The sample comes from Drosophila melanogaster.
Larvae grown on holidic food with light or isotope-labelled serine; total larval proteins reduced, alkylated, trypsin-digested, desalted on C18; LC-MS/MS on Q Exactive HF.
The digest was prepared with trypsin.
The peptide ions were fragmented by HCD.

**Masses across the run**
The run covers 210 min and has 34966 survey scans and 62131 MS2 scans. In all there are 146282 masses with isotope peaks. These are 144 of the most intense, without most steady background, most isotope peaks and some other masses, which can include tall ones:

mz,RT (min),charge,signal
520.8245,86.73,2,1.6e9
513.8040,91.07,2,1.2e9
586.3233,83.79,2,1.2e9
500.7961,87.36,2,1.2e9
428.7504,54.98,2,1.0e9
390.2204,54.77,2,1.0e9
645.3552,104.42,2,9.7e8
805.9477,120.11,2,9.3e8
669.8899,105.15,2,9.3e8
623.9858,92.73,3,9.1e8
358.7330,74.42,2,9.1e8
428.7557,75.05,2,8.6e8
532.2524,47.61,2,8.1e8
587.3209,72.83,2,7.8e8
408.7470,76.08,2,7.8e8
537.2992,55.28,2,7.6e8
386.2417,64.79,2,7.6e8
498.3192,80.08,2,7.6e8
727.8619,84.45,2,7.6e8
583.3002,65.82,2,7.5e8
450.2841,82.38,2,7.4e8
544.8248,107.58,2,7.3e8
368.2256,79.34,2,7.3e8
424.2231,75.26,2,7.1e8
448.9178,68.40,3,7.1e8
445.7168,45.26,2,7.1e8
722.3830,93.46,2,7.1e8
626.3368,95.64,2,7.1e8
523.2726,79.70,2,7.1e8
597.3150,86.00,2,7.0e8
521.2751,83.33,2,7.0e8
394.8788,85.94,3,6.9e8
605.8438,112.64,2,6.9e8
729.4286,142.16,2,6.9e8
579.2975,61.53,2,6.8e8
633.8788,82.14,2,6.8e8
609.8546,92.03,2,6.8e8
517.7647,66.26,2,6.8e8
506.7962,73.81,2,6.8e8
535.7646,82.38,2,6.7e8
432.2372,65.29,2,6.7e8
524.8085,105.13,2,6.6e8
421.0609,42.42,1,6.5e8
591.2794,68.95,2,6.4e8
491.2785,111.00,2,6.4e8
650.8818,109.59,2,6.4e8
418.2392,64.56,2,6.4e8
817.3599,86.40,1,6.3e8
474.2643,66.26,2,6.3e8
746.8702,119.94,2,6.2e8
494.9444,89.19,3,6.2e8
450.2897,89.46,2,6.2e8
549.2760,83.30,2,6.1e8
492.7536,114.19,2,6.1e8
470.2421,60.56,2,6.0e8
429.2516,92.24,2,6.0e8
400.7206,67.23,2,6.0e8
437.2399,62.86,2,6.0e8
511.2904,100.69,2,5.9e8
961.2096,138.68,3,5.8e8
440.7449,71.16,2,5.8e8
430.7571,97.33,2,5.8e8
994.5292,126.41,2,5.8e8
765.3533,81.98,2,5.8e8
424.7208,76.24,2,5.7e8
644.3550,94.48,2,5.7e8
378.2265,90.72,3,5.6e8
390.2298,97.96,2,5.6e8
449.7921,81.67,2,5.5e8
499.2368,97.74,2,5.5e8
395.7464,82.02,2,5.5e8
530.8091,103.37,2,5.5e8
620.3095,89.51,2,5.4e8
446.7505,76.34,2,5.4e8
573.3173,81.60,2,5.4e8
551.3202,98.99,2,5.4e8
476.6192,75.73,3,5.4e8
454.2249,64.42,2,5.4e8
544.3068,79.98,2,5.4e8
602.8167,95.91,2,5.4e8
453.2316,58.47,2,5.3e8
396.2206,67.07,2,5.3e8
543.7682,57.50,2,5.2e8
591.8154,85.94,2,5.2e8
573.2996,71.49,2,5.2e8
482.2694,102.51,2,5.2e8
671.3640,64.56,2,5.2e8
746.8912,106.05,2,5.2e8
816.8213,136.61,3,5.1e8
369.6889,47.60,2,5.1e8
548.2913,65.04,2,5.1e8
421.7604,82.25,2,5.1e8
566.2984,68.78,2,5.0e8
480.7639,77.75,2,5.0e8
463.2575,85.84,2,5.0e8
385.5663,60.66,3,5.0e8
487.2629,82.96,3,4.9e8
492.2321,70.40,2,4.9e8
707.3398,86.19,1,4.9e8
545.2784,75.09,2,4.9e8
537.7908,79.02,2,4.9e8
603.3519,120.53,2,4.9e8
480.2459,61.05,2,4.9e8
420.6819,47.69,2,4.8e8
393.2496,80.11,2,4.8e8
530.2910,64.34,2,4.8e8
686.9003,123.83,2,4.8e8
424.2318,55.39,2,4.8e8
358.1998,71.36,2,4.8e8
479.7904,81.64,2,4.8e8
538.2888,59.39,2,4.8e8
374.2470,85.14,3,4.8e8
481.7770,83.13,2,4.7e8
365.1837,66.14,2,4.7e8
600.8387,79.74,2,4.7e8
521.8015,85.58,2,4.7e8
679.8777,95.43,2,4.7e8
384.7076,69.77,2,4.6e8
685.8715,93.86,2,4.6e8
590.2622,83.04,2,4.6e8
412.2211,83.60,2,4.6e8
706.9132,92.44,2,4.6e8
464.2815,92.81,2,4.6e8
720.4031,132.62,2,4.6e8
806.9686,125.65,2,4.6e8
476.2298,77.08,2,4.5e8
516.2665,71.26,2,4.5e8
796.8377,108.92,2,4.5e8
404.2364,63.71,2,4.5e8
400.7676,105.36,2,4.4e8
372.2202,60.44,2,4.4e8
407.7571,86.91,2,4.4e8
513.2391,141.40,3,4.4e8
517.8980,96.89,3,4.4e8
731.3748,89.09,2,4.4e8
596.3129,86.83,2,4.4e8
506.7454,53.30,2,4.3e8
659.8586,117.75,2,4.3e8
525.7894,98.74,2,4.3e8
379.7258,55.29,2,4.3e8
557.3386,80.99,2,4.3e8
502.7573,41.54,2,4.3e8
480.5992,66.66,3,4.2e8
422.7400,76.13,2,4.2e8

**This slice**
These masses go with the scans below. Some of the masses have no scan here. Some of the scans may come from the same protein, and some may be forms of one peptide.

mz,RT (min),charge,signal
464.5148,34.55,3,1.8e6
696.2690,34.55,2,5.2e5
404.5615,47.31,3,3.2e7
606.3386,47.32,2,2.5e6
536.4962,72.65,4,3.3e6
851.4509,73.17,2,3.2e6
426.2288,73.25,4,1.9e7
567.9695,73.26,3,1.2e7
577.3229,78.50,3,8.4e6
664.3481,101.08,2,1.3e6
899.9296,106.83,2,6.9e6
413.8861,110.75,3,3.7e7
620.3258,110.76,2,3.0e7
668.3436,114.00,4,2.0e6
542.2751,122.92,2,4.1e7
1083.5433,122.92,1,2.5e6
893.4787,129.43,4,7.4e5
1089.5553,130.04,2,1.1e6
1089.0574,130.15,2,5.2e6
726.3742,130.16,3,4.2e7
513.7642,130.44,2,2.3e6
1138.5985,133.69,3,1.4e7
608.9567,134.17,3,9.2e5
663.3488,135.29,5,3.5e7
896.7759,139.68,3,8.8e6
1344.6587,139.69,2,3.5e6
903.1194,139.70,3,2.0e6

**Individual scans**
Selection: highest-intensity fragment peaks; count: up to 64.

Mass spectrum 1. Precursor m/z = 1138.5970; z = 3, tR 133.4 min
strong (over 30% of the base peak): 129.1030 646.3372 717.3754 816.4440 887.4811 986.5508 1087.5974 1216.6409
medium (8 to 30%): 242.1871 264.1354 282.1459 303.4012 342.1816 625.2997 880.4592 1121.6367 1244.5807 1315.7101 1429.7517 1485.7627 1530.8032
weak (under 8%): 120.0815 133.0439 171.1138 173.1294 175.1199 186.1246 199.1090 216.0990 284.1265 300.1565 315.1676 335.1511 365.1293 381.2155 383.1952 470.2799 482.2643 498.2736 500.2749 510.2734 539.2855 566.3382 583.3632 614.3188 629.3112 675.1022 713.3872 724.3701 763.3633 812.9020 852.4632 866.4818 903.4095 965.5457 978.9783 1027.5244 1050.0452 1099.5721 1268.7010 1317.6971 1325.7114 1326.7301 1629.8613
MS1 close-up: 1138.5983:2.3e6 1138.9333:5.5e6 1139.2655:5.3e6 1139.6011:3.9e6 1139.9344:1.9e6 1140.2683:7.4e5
Possible peptides:
- LKPPFPADVGVFGC(+57.02)PTTVTNVETVAVAPTIC(+57.02)R, very strong
Fragment matches: 887.48 y(8); 717.38 y(6); 646.34 y(5); 1216.64 y(11); 816.44 y(7); 1087.60 y(10); 986.55 y(9); 1530.80 y(14); 1315.71 y(12); 1485.76 b(14); 1429.75 y(13); 625.30 internal PPFPAD; 342.18 internal PPF; 242.19 b(2); 282.15 internal PTT-H2O; 1121.64 b(11); 120.08 F immonium; 315.17 internal VTN; 866.48 b(8); 629.31 y(5)-NH3; 335.15 y(2); 965.55 b(9); 566.34 b(5)-NH3; 470.28 internal KPPF; 216.10 internal TN; 1099.57 b(21)(2+); 199.11 internal PT; 175.12 y(1); 583.36 b(5); 1629.86 y(15); 1268.70 b(12); 510.27 internal PPFPA; 133.04 C(cam) immonium; 365.13 internal FGC(+57.02); 614.32 internal PTTVTN; 383.20 internal PADV; 284.13 internal PAD; 171.11 internal VA; 300.16 internal PTT; 500.27 internal PTTVT; 539.29 internal PADVGV; 1050.05 b(20)(2+)

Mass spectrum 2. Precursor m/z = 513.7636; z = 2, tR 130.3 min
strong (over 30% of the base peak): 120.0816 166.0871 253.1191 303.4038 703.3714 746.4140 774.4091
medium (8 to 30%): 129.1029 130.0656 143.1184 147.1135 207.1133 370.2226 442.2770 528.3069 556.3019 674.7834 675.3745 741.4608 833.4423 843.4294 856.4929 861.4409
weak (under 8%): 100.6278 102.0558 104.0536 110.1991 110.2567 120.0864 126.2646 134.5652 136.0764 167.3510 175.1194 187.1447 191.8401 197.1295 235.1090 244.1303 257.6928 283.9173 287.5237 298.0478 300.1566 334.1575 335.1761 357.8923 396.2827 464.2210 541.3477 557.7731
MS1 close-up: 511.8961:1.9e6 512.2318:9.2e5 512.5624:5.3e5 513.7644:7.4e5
Possible peptides:
- RGGVWFASF, very strong
Fragment matches: 120.08 F immonium; 166.09 y(1); 774.41 b(7); 703.37 b(6); 746.41 a(7); 253.12 y(2); 556.30 b(5); 675.37 a(6); 528.31 a(5); 833.44 a(8); 861.44 b(8); 370.22 b(4); 843.43 b(8)-H2O; 235.11 y(2)-H2O; 334.16 internal WF

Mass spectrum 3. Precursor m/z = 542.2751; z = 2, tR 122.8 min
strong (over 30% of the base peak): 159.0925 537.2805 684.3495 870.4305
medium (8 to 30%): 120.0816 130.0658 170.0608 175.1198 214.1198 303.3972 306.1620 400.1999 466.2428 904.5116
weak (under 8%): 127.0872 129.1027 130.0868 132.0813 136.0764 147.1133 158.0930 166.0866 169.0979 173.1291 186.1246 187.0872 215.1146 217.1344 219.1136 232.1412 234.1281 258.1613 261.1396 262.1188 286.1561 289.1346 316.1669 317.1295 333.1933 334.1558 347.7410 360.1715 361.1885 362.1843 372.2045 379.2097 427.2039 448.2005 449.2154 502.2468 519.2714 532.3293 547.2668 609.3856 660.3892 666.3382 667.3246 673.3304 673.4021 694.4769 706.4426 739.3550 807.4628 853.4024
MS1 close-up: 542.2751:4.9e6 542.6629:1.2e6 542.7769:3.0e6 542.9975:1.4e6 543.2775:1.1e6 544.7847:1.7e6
Possible peptides:
- GGVWFASFGR, very strong
Fragment matches: 684.35 y(6); 159.09 W immonium; 537.28 y(5); 870.43 y(7); 466.24 y(4); 400.20 b(4); 306.16 internal WF-CO; 214.12 b(3); 120.08 F immonium; 175.12 y(1); 372.20 a(4); 379.21 y(3); 232.14 y(2); 286.16 internal VW; 519.27 y(5)-H2O; 362.18 y(3)-NH3; 427.20 y(7)-NH3(2+); 334.16 internal WF; 186.12 a(3); 547.27 b(5); 158.09 y(1)-NH3; 215.11 y(2)-NH3; 258.16 internal VW-CO; 666.34 y(6)-H2O; 667.32 y(6)-NH3; 853.40 y(7)-NH3; 449.22 y(4)-NH3; 219.11 internal FA
Probable co-eluting peptide: KRIPNIPFQMLLR [z=3] - 532.33 y(4); 609.39 b(5); 660.39 y(5); 807.46 y(6); 904.51 y(7)

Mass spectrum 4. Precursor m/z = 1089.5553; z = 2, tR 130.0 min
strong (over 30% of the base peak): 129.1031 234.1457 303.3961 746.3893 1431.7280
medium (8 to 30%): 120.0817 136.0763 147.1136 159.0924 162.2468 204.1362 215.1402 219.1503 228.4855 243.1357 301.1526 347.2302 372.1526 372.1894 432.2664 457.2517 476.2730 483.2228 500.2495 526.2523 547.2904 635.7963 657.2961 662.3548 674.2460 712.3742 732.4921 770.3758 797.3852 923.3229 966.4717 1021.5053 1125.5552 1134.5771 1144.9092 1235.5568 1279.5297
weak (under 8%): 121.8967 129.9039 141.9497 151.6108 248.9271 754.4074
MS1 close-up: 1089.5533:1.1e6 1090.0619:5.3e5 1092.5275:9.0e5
Possible peptides:
- FVKGDAQPAEIDMLWEISK at M+1, very strong
Fragment matches: 1431.73 y(12); 129.10 y(1)-H2O; 746.39 b(7); 234.15 y(2); 662.35 y(5); 120.08 F immonium; 476.27 y(4); 219.15 a(2); 347.23 y(3); 1021.51 y(8); 147.11 y(1); 657.30 internal PAEIDM; 547.29 b(5); 372.19 internal KGDA; 159.09 W immonium; 301.15 internal KGD; 526.25 internal PAEID; 432.27 b(4); 372.15 internal GDAQ

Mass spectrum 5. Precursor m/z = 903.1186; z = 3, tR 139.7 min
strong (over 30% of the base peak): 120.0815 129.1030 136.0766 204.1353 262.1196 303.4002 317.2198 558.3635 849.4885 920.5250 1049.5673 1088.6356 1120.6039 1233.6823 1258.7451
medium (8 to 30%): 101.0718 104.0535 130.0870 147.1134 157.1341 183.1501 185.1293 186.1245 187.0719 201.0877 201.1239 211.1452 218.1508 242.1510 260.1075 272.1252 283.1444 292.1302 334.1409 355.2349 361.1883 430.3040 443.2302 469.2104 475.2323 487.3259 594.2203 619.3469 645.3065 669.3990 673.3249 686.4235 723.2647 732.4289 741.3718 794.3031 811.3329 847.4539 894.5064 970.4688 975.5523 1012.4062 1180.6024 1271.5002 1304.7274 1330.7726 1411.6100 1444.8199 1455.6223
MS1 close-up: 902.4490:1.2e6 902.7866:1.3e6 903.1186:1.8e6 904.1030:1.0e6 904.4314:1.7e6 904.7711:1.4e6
Possible peptides:
- GEFYNEASNM(+15.99)QLAIAEAYQAGLIGK at M+3, strong
Fragment matches: 120.08 F immonium; 204.14 y(2); 1120.60 y(11); 849.49 y(8); 129.10 y(1)-H2O; 920.53 y(9); 1049.57 y(10); 317.22 y(3); 1233.68 y(12); 136.08 Y immonium; 558.36 y(6); 487.33 y(5); 147.11 y(1); 185.13 internal LA; 334.14 b(3); 686.42 y(7); 187.07 b(2); 201.09 internal EA; 130.09 y(1)-NH3; 101.07 Q immonium; 1304.73 y(13); 272.13 internal AEA; 157.13 internal LA-CO; 186.12 y(2)-H2O; 669.40 y(7)-NH3; 242.15 internal QL; 292.13 internal YQ; 430.30 y(4); 104.05 M immonium; 594.22 b(5)-NH3; 794.30 b(7)-NH3; 811.33 b(7); 1012.41 b(9); 355.23 internal AGLI; 723.26 b(6)-NH3

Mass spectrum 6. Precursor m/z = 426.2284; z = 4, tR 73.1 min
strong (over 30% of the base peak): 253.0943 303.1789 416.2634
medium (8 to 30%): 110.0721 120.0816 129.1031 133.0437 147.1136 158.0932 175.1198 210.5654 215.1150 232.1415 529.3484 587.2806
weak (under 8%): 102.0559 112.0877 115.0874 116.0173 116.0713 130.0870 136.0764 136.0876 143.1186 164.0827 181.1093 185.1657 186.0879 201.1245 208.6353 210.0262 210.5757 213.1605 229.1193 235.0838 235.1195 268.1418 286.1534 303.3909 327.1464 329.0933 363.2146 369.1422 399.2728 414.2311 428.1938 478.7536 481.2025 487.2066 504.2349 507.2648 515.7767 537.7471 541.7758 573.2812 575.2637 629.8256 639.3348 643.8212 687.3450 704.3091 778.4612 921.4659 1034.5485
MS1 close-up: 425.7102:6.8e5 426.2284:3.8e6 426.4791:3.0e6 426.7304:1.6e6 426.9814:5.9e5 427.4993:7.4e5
Possible peptides:
- HDPHKLVEGC(+57.02)LIAGR, very strong
Fragment matches: 303.18 y(3); 416.26 y(4); 253.09 b(2); 110.07 H immonium; 175.12 y(1); 232.14 y(2); 529.35 y(5); 158.09 y(1)-NH3; 587.28 b(10)(2+); 215.12 y(2)-NH3; 133.04 C(cam) immonium; 286.15 y(3)-NH3; 185.17 internal LV-CO; 487.21 b(4); 201.12 internal VE-CO; 235.12 internal PH; 102.06 E immonium; 213.16 internal LV; 478.75 b(8)(2+); 208.64 y(4)(2+); 643.82 b(11)(2+); 229.12 internal VE; 507.26 b(9)(2+); 363.21 internal PHK; 112.09 R-NH3 immonium; 414.23 b(7)(2+); 235.08 b(2)-H2O

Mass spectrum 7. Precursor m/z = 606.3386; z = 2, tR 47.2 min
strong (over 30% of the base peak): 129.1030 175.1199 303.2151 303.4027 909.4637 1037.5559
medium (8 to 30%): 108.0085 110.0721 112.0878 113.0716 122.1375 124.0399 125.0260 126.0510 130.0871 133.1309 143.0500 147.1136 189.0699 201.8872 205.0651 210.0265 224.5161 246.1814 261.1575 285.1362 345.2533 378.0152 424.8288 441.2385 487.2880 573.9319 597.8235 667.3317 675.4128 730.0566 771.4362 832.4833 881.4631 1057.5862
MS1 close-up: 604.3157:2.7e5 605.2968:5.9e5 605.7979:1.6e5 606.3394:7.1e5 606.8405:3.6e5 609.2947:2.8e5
Possible peptides:
- HFRPEIEKR, very strong
Fragment matches: 175.12 y(1); 303.22 y(2); 909.46 b(7); 1037.56 b(8); 110.07 H immonium; 771.44 y(6); 667.33 b(5); 597.82 precursor-NH3(2+); 1057.59 y(8)-NH3; 881.46 a(7); 285.14 b(2); 112.09 R-NH3 immonium; 441.24 b(3)

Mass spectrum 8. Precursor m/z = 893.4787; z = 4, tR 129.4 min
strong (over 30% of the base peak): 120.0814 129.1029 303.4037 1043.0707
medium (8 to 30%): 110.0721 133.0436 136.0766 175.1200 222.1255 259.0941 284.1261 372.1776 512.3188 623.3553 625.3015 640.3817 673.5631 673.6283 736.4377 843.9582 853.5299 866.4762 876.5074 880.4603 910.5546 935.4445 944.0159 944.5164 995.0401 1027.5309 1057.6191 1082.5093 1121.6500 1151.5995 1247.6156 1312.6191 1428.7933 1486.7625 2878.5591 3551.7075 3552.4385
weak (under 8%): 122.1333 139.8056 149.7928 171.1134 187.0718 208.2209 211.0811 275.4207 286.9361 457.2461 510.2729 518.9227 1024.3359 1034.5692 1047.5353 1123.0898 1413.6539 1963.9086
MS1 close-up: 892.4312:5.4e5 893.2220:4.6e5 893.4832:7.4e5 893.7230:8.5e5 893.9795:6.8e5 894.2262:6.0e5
Possible peptides:
- LKPPFPADVGVFGC(+57.02)PTTVTNVETVAVAPTIC(+57.02)RR at M+1, strong
Fragment matches: 1043.07 y(19)(2+); 120.08 F immonium; 944.52 y(17)(2+) M+1; 1121.65 b(11); 843.96 y(15)(2+); 175.12 y(1); 944.02 y(17)(2+); 625.30 internal PPFPAD; 133.04 C(cam) immonium; 1151.60 y(21)(2+); 866.48 b(8); 284.13 internal PAD; 1123.09 y(20)(2+); 1034.57 y(19)-NH3(2+); 510.27 internal PPFPA

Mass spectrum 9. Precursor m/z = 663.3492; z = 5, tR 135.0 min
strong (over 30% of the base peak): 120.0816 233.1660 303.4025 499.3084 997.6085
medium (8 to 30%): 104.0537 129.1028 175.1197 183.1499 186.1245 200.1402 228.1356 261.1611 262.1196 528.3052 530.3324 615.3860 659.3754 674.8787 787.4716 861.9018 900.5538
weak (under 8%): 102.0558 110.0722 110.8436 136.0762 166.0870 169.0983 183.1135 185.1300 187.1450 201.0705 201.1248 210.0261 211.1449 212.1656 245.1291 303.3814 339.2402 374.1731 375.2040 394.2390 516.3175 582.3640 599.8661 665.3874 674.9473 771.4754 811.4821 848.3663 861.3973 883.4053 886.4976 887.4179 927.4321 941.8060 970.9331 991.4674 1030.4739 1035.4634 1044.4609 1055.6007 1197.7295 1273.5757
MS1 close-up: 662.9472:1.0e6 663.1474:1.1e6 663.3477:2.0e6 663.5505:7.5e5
Possible peptides:
- LFNISGHVNRPC(+57.02)TVEEEMSIPLKELIER at M+2, strong
Fragment matches: 120.08 F immonium; 997.61 y(8); 233.17 a(2); 499.31 y(8)(2+); 200.14 internal NI-CO; 787.47 y(6); 262.12 internal FN; 659.38 y(5); 261.16 b(2); 175.12 y(1); 183.15 internal IP-CO; 104.05 M immonium; 530.33 y(4); 228.14 internal NI; 900.55 y(7); 375.20 b(3); 201.12 internal IS; 211.14 internal IP; 183.11 internal IS-H2O; 102.06 E immonium; 941.81 y(24)(3+); 394.24 y(6)(2+); 110.07 H immonium; 339.24 internal PLK; 1197.73 y(10)

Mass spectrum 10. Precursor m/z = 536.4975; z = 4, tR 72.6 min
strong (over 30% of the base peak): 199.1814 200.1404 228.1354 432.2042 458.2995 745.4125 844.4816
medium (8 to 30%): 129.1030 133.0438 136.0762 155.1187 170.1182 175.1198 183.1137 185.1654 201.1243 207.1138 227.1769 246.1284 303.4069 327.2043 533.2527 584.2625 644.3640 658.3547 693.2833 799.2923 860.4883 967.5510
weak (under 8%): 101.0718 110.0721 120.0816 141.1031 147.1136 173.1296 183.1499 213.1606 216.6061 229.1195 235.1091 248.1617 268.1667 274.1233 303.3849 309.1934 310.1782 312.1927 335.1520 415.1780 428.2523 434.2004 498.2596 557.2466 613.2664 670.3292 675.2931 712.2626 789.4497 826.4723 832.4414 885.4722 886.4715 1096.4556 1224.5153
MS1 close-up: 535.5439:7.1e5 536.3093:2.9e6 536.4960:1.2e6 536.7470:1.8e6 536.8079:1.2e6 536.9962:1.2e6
Possible peptides:
- LISFYKHESC(+57.02)GQC(+57.02)TPC(+57.02)R, strong
Fragment matches: 432.20 y(3); 199.18 a(2); 175.12 y(1); 227.18 b(2); 693.28 y(5); 133.04 C(cam) immonium; 533.25 y(4); 136.08 Y immonium; 415.18 y(3)-NH3; 120.08 F immonium; 110.07 H immonium; 216.61 y(3)(2+); 101.07 Q immonium; 335.15 y(2)

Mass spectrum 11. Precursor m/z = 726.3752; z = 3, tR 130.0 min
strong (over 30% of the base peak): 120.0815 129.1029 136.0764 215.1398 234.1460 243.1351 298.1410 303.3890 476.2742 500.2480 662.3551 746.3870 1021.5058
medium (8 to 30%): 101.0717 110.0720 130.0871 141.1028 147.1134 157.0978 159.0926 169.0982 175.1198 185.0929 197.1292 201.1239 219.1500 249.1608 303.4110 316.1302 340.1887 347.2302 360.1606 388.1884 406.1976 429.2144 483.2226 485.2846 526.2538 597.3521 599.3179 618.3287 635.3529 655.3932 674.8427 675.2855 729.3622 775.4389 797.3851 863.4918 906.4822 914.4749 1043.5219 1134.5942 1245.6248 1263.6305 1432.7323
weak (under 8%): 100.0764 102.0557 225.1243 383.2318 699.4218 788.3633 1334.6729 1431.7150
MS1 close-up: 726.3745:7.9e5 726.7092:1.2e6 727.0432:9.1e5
Possible peptides:
- FVKGDAQPAEIDMLWEISK, very strong
Fragment matches: 746.39 b(7); 298.14 internal PAE; 215.14 internal EI-CO; 662.36 y(5); 1021.51 y(8); 243.14 internal EI; 129.10 y(1)-H2O; 120.08 F immonium; 234.15 y(2); 476.27 y(4); 1263.63 y(10); 169.10 internal PA; 1134.59 y(9); 141.10 internal PA-CO; 1043.52 b(10); 159.09 W immonium; 775.44 y(6); 906.48 y(7); 347.23 y(3); 316.13 internal WE; 219.15 a(2); 526.25 internal PAEID; 147.11 y(1); 429.21 internal LWE; 729.36 b(7)-NH3; 101.07 Q immonium; 130.09 y(1)-NH3; 618.33 b(6); 1245.62 y(10)-H2O; 914.47 b(9); 201.12 internal IS; 360.16 internal IDM; 225.12 internal EI-H2O; 102.06 E immonium; 1334.67 y(11); 1431.72 y(12)

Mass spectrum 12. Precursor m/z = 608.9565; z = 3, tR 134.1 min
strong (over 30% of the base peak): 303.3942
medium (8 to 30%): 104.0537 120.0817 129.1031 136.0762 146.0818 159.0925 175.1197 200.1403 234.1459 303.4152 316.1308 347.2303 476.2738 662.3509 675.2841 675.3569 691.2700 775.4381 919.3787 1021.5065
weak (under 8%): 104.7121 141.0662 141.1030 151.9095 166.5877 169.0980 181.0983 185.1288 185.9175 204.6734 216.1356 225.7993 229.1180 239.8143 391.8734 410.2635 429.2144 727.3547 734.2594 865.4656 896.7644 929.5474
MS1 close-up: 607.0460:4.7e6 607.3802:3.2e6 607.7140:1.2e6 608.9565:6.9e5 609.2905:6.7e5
Relative to scan 11, the neutral mass is about 352.26 Da lighter. Shared peaks include scan 11's y(2), y(3), y(4), y(5), y(6) and y(8). Moved by the same mass: that scan's b(10) to 691.27 (b(7) here).
Possible peptides:
- GDAQPAEIDMLWEISK plus a sodium ion in place of a proton (+21.982 Da), site not determined, strong
Fragment matches: 662.35 y(5); 919.38 b(9); 159.09 W immonium; 691.27 b(7); 129.10 y(1)-H2O; 347.23 y(3); 234.15 y(2); 1021.51 y(8); 775.44 y(6); 476.27 y(4); 104.05 M immonium; 429.21 internal LWE; 727.35 y(12)(2+); 216.14 y(2)-H2O

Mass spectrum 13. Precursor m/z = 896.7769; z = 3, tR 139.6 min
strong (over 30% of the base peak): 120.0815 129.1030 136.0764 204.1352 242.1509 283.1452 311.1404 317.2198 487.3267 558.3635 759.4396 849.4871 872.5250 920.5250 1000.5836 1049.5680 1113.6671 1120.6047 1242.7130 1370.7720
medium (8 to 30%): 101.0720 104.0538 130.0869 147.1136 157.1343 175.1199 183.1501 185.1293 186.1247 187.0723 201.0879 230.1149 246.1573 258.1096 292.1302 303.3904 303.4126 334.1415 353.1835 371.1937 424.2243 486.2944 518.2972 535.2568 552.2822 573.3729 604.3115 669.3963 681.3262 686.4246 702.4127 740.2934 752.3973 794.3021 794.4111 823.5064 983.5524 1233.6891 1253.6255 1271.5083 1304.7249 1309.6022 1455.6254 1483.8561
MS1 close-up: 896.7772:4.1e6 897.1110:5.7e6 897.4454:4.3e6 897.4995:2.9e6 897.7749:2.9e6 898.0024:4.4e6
Possible peptides:
- GEFYNEASNMQLAIAEAYQAGLIGK, very strong
Fragment matches: 204.14 y(2); 849.49 y(8); 120.08 F immonium; 1120.60 y(11); 136.08 Y immonium; 1049.57 y(10); 920.53 y(9); 558.36 y(6); 129.10 y(1)-H2O; 242.15 internal AGL; 317.22 y(3); 487.33 y(5); 334.14 b(3); 1233.69 y(12); 686.42 y(7); 740.29 b(6); 1271.51 b(11); 1304.72 y(13); 187.07 b(2); 101.07 Q immonium; 104.05 M immonium; 669.40 y(7)-NH3; 147.11 y(1); 186.12 y(2)-H2O; 130.09 y(1)-NH3; 1455.63 b(13); 794.30 b(7)-NH3
Probable co-eluting peptide: YFLQEIQLGETLIAR [z=2] - 175.12 y(1); 246.16 y(2); 311.14 b(2); 424.22 b(3); 552.28 b(4); 573.37 y(5); 681.33 b(5); 759.44 y(7); 794.41 b(6); 872.53 y(8); 1000.58 y(9); 1113.67 y(10); 1242.71 y(11); 1370.77 y(12); 1483.86 y(13)

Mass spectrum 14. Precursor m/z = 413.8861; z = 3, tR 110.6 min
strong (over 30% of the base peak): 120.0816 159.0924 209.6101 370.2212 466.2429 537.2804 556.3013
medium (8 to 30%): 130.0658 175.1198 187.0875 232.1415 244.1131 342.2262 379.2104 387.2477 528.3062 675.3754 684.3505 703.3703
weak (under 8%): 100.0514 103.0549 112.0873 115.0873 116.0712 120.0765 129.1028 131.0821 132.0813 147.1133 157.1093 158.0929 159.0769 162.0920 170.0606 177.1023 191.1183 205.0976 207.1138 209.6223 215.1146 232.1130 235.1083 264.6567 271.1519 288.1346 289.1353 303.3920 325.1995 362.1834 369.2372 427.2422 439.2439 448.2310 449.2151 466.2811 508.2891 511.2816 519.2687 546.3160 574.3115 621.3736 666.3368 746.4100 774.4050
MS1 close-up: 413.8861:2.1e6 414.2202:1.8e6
Compared with scan 3, this peptide measures about 156.10 Da heavier. Shared peaks include that scan's y(1), y(2), y(3), y(4), y(5) and y(6). Moved by the same mass: that scan's b(3) to 370.22 (b(4) here), b(4) to 556.30 (b(5) here), b(5) to 703.37 (b(6) here).
Possible peptides:
- RGGVWFASFGR, very strong
Fragment matches: 120.08 F immonium; 537.28 y(5); 466.24 y(4); 556.30 b(5); 370.22 b(4); 159.09 W immonium; 528.31 a(5); 703.37 b(6); 342.23 a(4); 684.35 y(6); 675.38 a(6); 379.21 y(3); 232.14 y(2); 175.12 y(1); 519.27 y(5)-H2O; 215.11 y(2)-NH3; 207.11 internal SF-CO; 158.09 y(1)-NH3; 271.15 b(3); 362.18 y(3)-NH3; 746.41 a(7); 235.11 internal SF; 159.08 internal AS; 666.34 y(6)-H2O; 449.22 y(4)-NH3; 205.10 internal FG; 131.08 internal AS-CO; 774.41 b(7); 112.09 R-NH3 immonium; 448.23 y(4)-H2O; 157.11 y(1)-H2O; 177.10 b(4)-NH3(2+)

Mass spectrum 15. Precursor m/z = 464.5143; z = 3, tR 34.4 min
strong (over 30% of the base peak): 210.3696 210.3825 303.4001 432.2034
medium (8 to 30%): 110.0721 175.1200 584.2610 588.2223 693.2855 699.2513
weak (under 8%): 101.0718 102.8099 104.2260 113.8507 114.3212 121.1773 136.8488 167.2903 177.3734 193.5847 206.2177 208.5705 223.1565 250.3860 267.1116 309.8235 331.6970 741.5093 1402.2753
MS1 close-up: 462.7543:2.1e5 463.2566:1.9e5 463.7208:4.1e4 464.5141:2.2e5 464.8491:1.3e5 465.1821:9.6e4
Relative to scan 10, this peptide measures about 751.44 Da lighter. Recurring here: that scan's y(1), y(3) and y(5).
Possible peptides:
- HESC(+57.02)GQC(+57.02)TPC(+57.02)R, strong
Fragment matches: 432.20 y(3); 693.29 y(5); 110.07 H immonium; 699.25 b(6); 175.12 y(1); 101.07 Q immonium; 267.11 b(2)

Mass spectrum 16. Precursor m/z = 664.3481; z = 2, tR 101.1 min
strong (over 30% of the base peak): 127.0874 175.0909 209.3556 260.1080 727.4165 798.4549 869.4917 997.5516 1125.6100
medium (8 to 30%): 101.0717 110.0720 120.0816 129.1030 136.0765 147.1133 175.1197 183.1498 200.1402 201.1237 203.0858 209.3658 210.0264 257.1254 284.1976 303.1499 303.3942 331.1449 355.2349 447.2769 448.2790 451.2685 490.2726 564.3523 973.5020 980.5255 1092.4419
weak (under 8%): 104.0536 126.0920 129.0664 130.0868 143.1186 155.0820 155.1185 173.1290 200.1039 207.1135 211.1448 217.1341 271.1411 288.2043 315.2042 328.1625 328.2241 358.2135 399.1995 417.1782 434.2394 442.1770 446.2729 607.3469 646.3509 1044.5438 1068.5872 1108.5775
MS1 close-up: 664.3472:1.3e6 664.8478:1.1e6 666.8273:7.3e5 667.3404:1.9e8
Possible peptides:
- AMGAQAAYIYIR, very strong
Fragment matches: 869.49 y(7); 798.45 y(6); 1125.61 y(10); 260.11 b(3); 997.55 y(8); 175.09 a(2); 727.42 y(5); 175.12 y(1); 136.08 Y immonium; 203.09 b(2); 451.27 y(3); 564.35 y(4); 980.53 y(8)-NH3; 101.07 Q immonium; 303.15 a(4); 257.13 internal GAQ; 331.14 b(4); 129.07 internal GA; 200.10 internal AQ; 288.20 y(2); 271.14 internal AQA; 434.24 y(3)-NH3; 328.16 internal GAQA; 104.05 M immonium; 1068.59 y(9); 442.18 b(5)-NH3; 1108.58 y(10)-NH3

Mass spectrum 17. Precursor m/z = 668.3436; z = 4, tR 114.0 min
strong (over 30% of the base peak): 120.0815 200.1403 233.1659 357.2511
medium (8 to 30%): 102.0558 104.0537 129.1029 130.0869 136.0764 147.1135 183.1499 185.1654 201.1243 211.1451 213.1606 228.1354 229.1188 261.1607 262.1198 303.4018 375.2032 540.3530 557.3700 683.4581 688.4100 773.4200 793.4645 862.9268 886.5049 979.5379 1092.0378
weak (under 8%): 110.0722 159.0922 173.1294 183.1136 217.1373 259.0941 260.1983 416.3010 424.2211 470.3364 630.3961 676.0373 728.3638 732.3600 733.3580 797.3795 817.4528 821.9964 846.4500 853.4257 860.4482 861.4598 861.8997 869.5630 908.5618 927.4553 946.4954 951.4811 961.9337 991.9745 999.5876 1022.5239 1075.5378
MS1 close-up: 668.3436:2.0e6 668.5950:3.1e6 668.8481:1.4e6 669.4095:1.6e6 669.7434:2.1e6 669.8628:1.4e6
Possible peptides:
- LFNISGHVNRPC(+57.02)TVEEEMSIPLK, very strong
Fragment matches: 357.25 y(3); 120.08 F immonium; 233.17 a(2); 200.14 internal NI-CO; 147.11 y(1); 129.10 y(1)-H2O; 1092.04 y(19)(2+); 261.16 b(2); 262.12 internal FN; 688.41 y(6); 211.15 internal IP; 183.15 internal IP-CO; 375.20 b(3); 104.05 M immonium; 557.37 y(5); 102.06 E immonium; 201.12 internal IS; 229.12 internal VE; 130.09 y(1)-NH3; 228.14 internal NI; 862.93 b(15)(2+); 173.13 internal IS-CO; 110.07 H immonium; 260.20 y(2); 927.46 b(16)(2+); 470.34 y(4); 183.11 internal IS-H2O; 951.48 y(16)(2+); 817.45 y(7); 946.50 y(8); 259.09 internal EE; 1075.54 y(9); 728.36 y(19)(3+); 991.97 b(17)(2+)

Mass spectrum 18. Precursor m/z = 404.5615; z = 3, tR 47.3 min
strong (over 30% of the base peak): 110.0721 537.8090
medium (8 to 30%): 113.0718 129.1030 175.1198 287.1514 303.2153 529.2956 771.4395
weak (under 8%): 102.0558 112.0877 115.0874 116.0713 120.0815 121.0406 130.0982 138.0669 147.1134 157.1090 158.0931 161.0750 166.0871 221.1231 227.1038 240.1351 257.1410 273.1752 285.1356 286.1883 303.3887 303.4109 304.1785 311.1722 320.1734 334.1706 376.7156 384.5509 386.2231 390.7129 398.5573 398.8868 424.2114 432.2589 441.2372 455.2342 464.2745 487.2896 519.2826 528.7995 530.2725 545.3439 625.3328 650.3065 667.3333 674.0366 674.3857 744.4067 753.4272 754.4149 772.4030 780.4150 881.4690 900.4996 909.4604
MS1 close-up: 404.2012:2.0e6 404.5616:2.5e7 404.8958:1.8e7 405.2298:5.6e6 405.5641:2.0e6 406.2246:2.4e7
The same neutral mass as scan 7, at another charge and at about the same time. Recurring here: that scan's b(2), b(3), b(5), b(7), y(1), y(2) and y(6).
Possible peptides:
- HFRPEIEKR, very strong
Fragment matches: 110.07 H immonium; 537.81 y(8)(2+); 175.12 y(1); 303.22 y(2); 771.44 y(6); 529.30 y(8)-NH3(2+); 455.23 b(7)(2+); 432.26 y(3); 464.27 y(7)(2+); 545.34 y(4); 304.18 internal FR; 667.33 b(5); 398.89 precursor-NH3(3+); 334.17 b(5)(2+); 257.14 a(2); 285.14 b(2); 909.46 b(7); 424.21 b(3)-NH3; 386.22 y(6)(2+); 112.09 R-NH3 immonium; 221.12 b(3)(2+); 120.08 F immonium; 441.24 b(3); 650.31 b(5)-NH3; 519.28 b(8)(2+); 102.06 E immonium; 530.27 internal FRPE; 780.42 b(6); 398.56 precursor-H2O(3+); 674.39 y(5); 754.41 y(6)-NH3; 286.19 y(2)-NH3; 158.09 y(1)-NH3; 753.43 y(6)-H2O; 227.10 internal PE; 390.71 b(6)(2+); 157.11 y(1)-H2O; 528.80 y(8)-H2O(2+); 273.18 y(4)(2+); 881.47 a(7)

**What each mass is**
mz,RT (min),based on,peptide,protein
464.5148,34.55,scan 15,HESC(+57.02)GQC(+57.02)TPC(+57.02)R,ND-51
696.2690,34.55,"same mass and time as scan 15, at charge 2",HESC(+57.02)GQC(+57.02)TPC(+57.02)R,ND-51
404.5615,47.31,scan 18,HFRPEIEKR,ND-51
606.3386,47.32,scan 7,HFRPEIEKR,ND-51
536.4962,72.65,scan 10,LISFYKHESC(+57.02)GQC(+57.02)TPC(+57.02)R,ND-51
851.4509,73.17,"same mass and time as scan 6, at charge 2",HDPHKLVEGC(+57.02)LIAGR,ND-51
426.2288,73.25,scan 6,HDPHKLVEGC(+57.02)LIAGR,ND-51
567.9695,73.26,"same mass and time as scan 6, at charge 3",HDPHKLVEGC(+57.02)LIAGR,ND-51
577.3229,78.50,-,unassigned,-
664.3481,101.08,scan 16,AMGAQAAYIYIR,ND-51
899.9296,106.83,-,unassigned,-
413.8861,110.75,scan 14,RGGVWFASFGR,ND-51
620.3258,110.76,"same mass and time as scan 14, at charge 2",RGGVWFASFGR,ND-51
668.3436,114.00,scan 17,LFNISGHVNRPC(+57.02)TVEEEMSIPLK,ND-51
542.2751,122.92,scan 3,GGVWFASFGR,ND-51
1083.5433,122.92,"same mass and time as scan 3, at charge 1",GGVWFASFGR,ND-51
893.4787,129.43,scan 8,LKPPFPADVGVFGC(+57.02)PTTVTNVETVAVAPTIC(+57.02)RR at M+1,ND-51
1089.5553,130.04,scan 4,FVKGDAQPAEIDMLWEISK at M+1,ND-51
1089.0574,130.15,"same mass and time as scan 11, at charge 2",FVKGDAQPAEIDMLWEISK,ND-51
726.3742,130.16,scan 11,FVKGDAQPAEIDMLWEISK,ND-51
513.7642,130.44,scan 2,RGGVWFASF,ND-51
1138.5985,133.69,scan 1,LKPPFPADVGVFGC(+57.02)PTTVTNVETVAVAPTIC(+57.02)R,ND-51
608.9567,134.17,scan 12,"GDAQPAEIDMLWEISK and a sodium ion in place of a proton (+21.982 Da), position not fixed by the fragments",ND-51
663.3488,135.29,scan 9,LFNISGHVNRPC(+57.02)TVEEEMSIPLKELIER at M+2,ND-51
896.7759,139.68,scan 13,GEFYNEASNMQLAIAEAYQAGLIGK,ND-51
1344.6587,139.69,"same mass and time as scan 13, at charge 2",GEFYNEASNMQLAIAEAYQAGLIGK,ND-51
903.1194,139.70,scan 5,GEFYNEASNM(+15.99)QLAIAEAYQAGLIGK at M+3,ND-51

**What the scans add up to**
- Scans 1, 2, 3, 4, 5, 6, 7, 8, 9, 10, 11, 12, 13, 14, 15, 16, 17 and 18: 15 peptides of NADH dehydrogenase [ubiquinone] flavoprotein 1, mitochondrial (ND-51, Q9VMI3). These scans cover residues 148-199, 240-282, 290-317, 385-401, 414-432 and 456-464 of its 474 residues.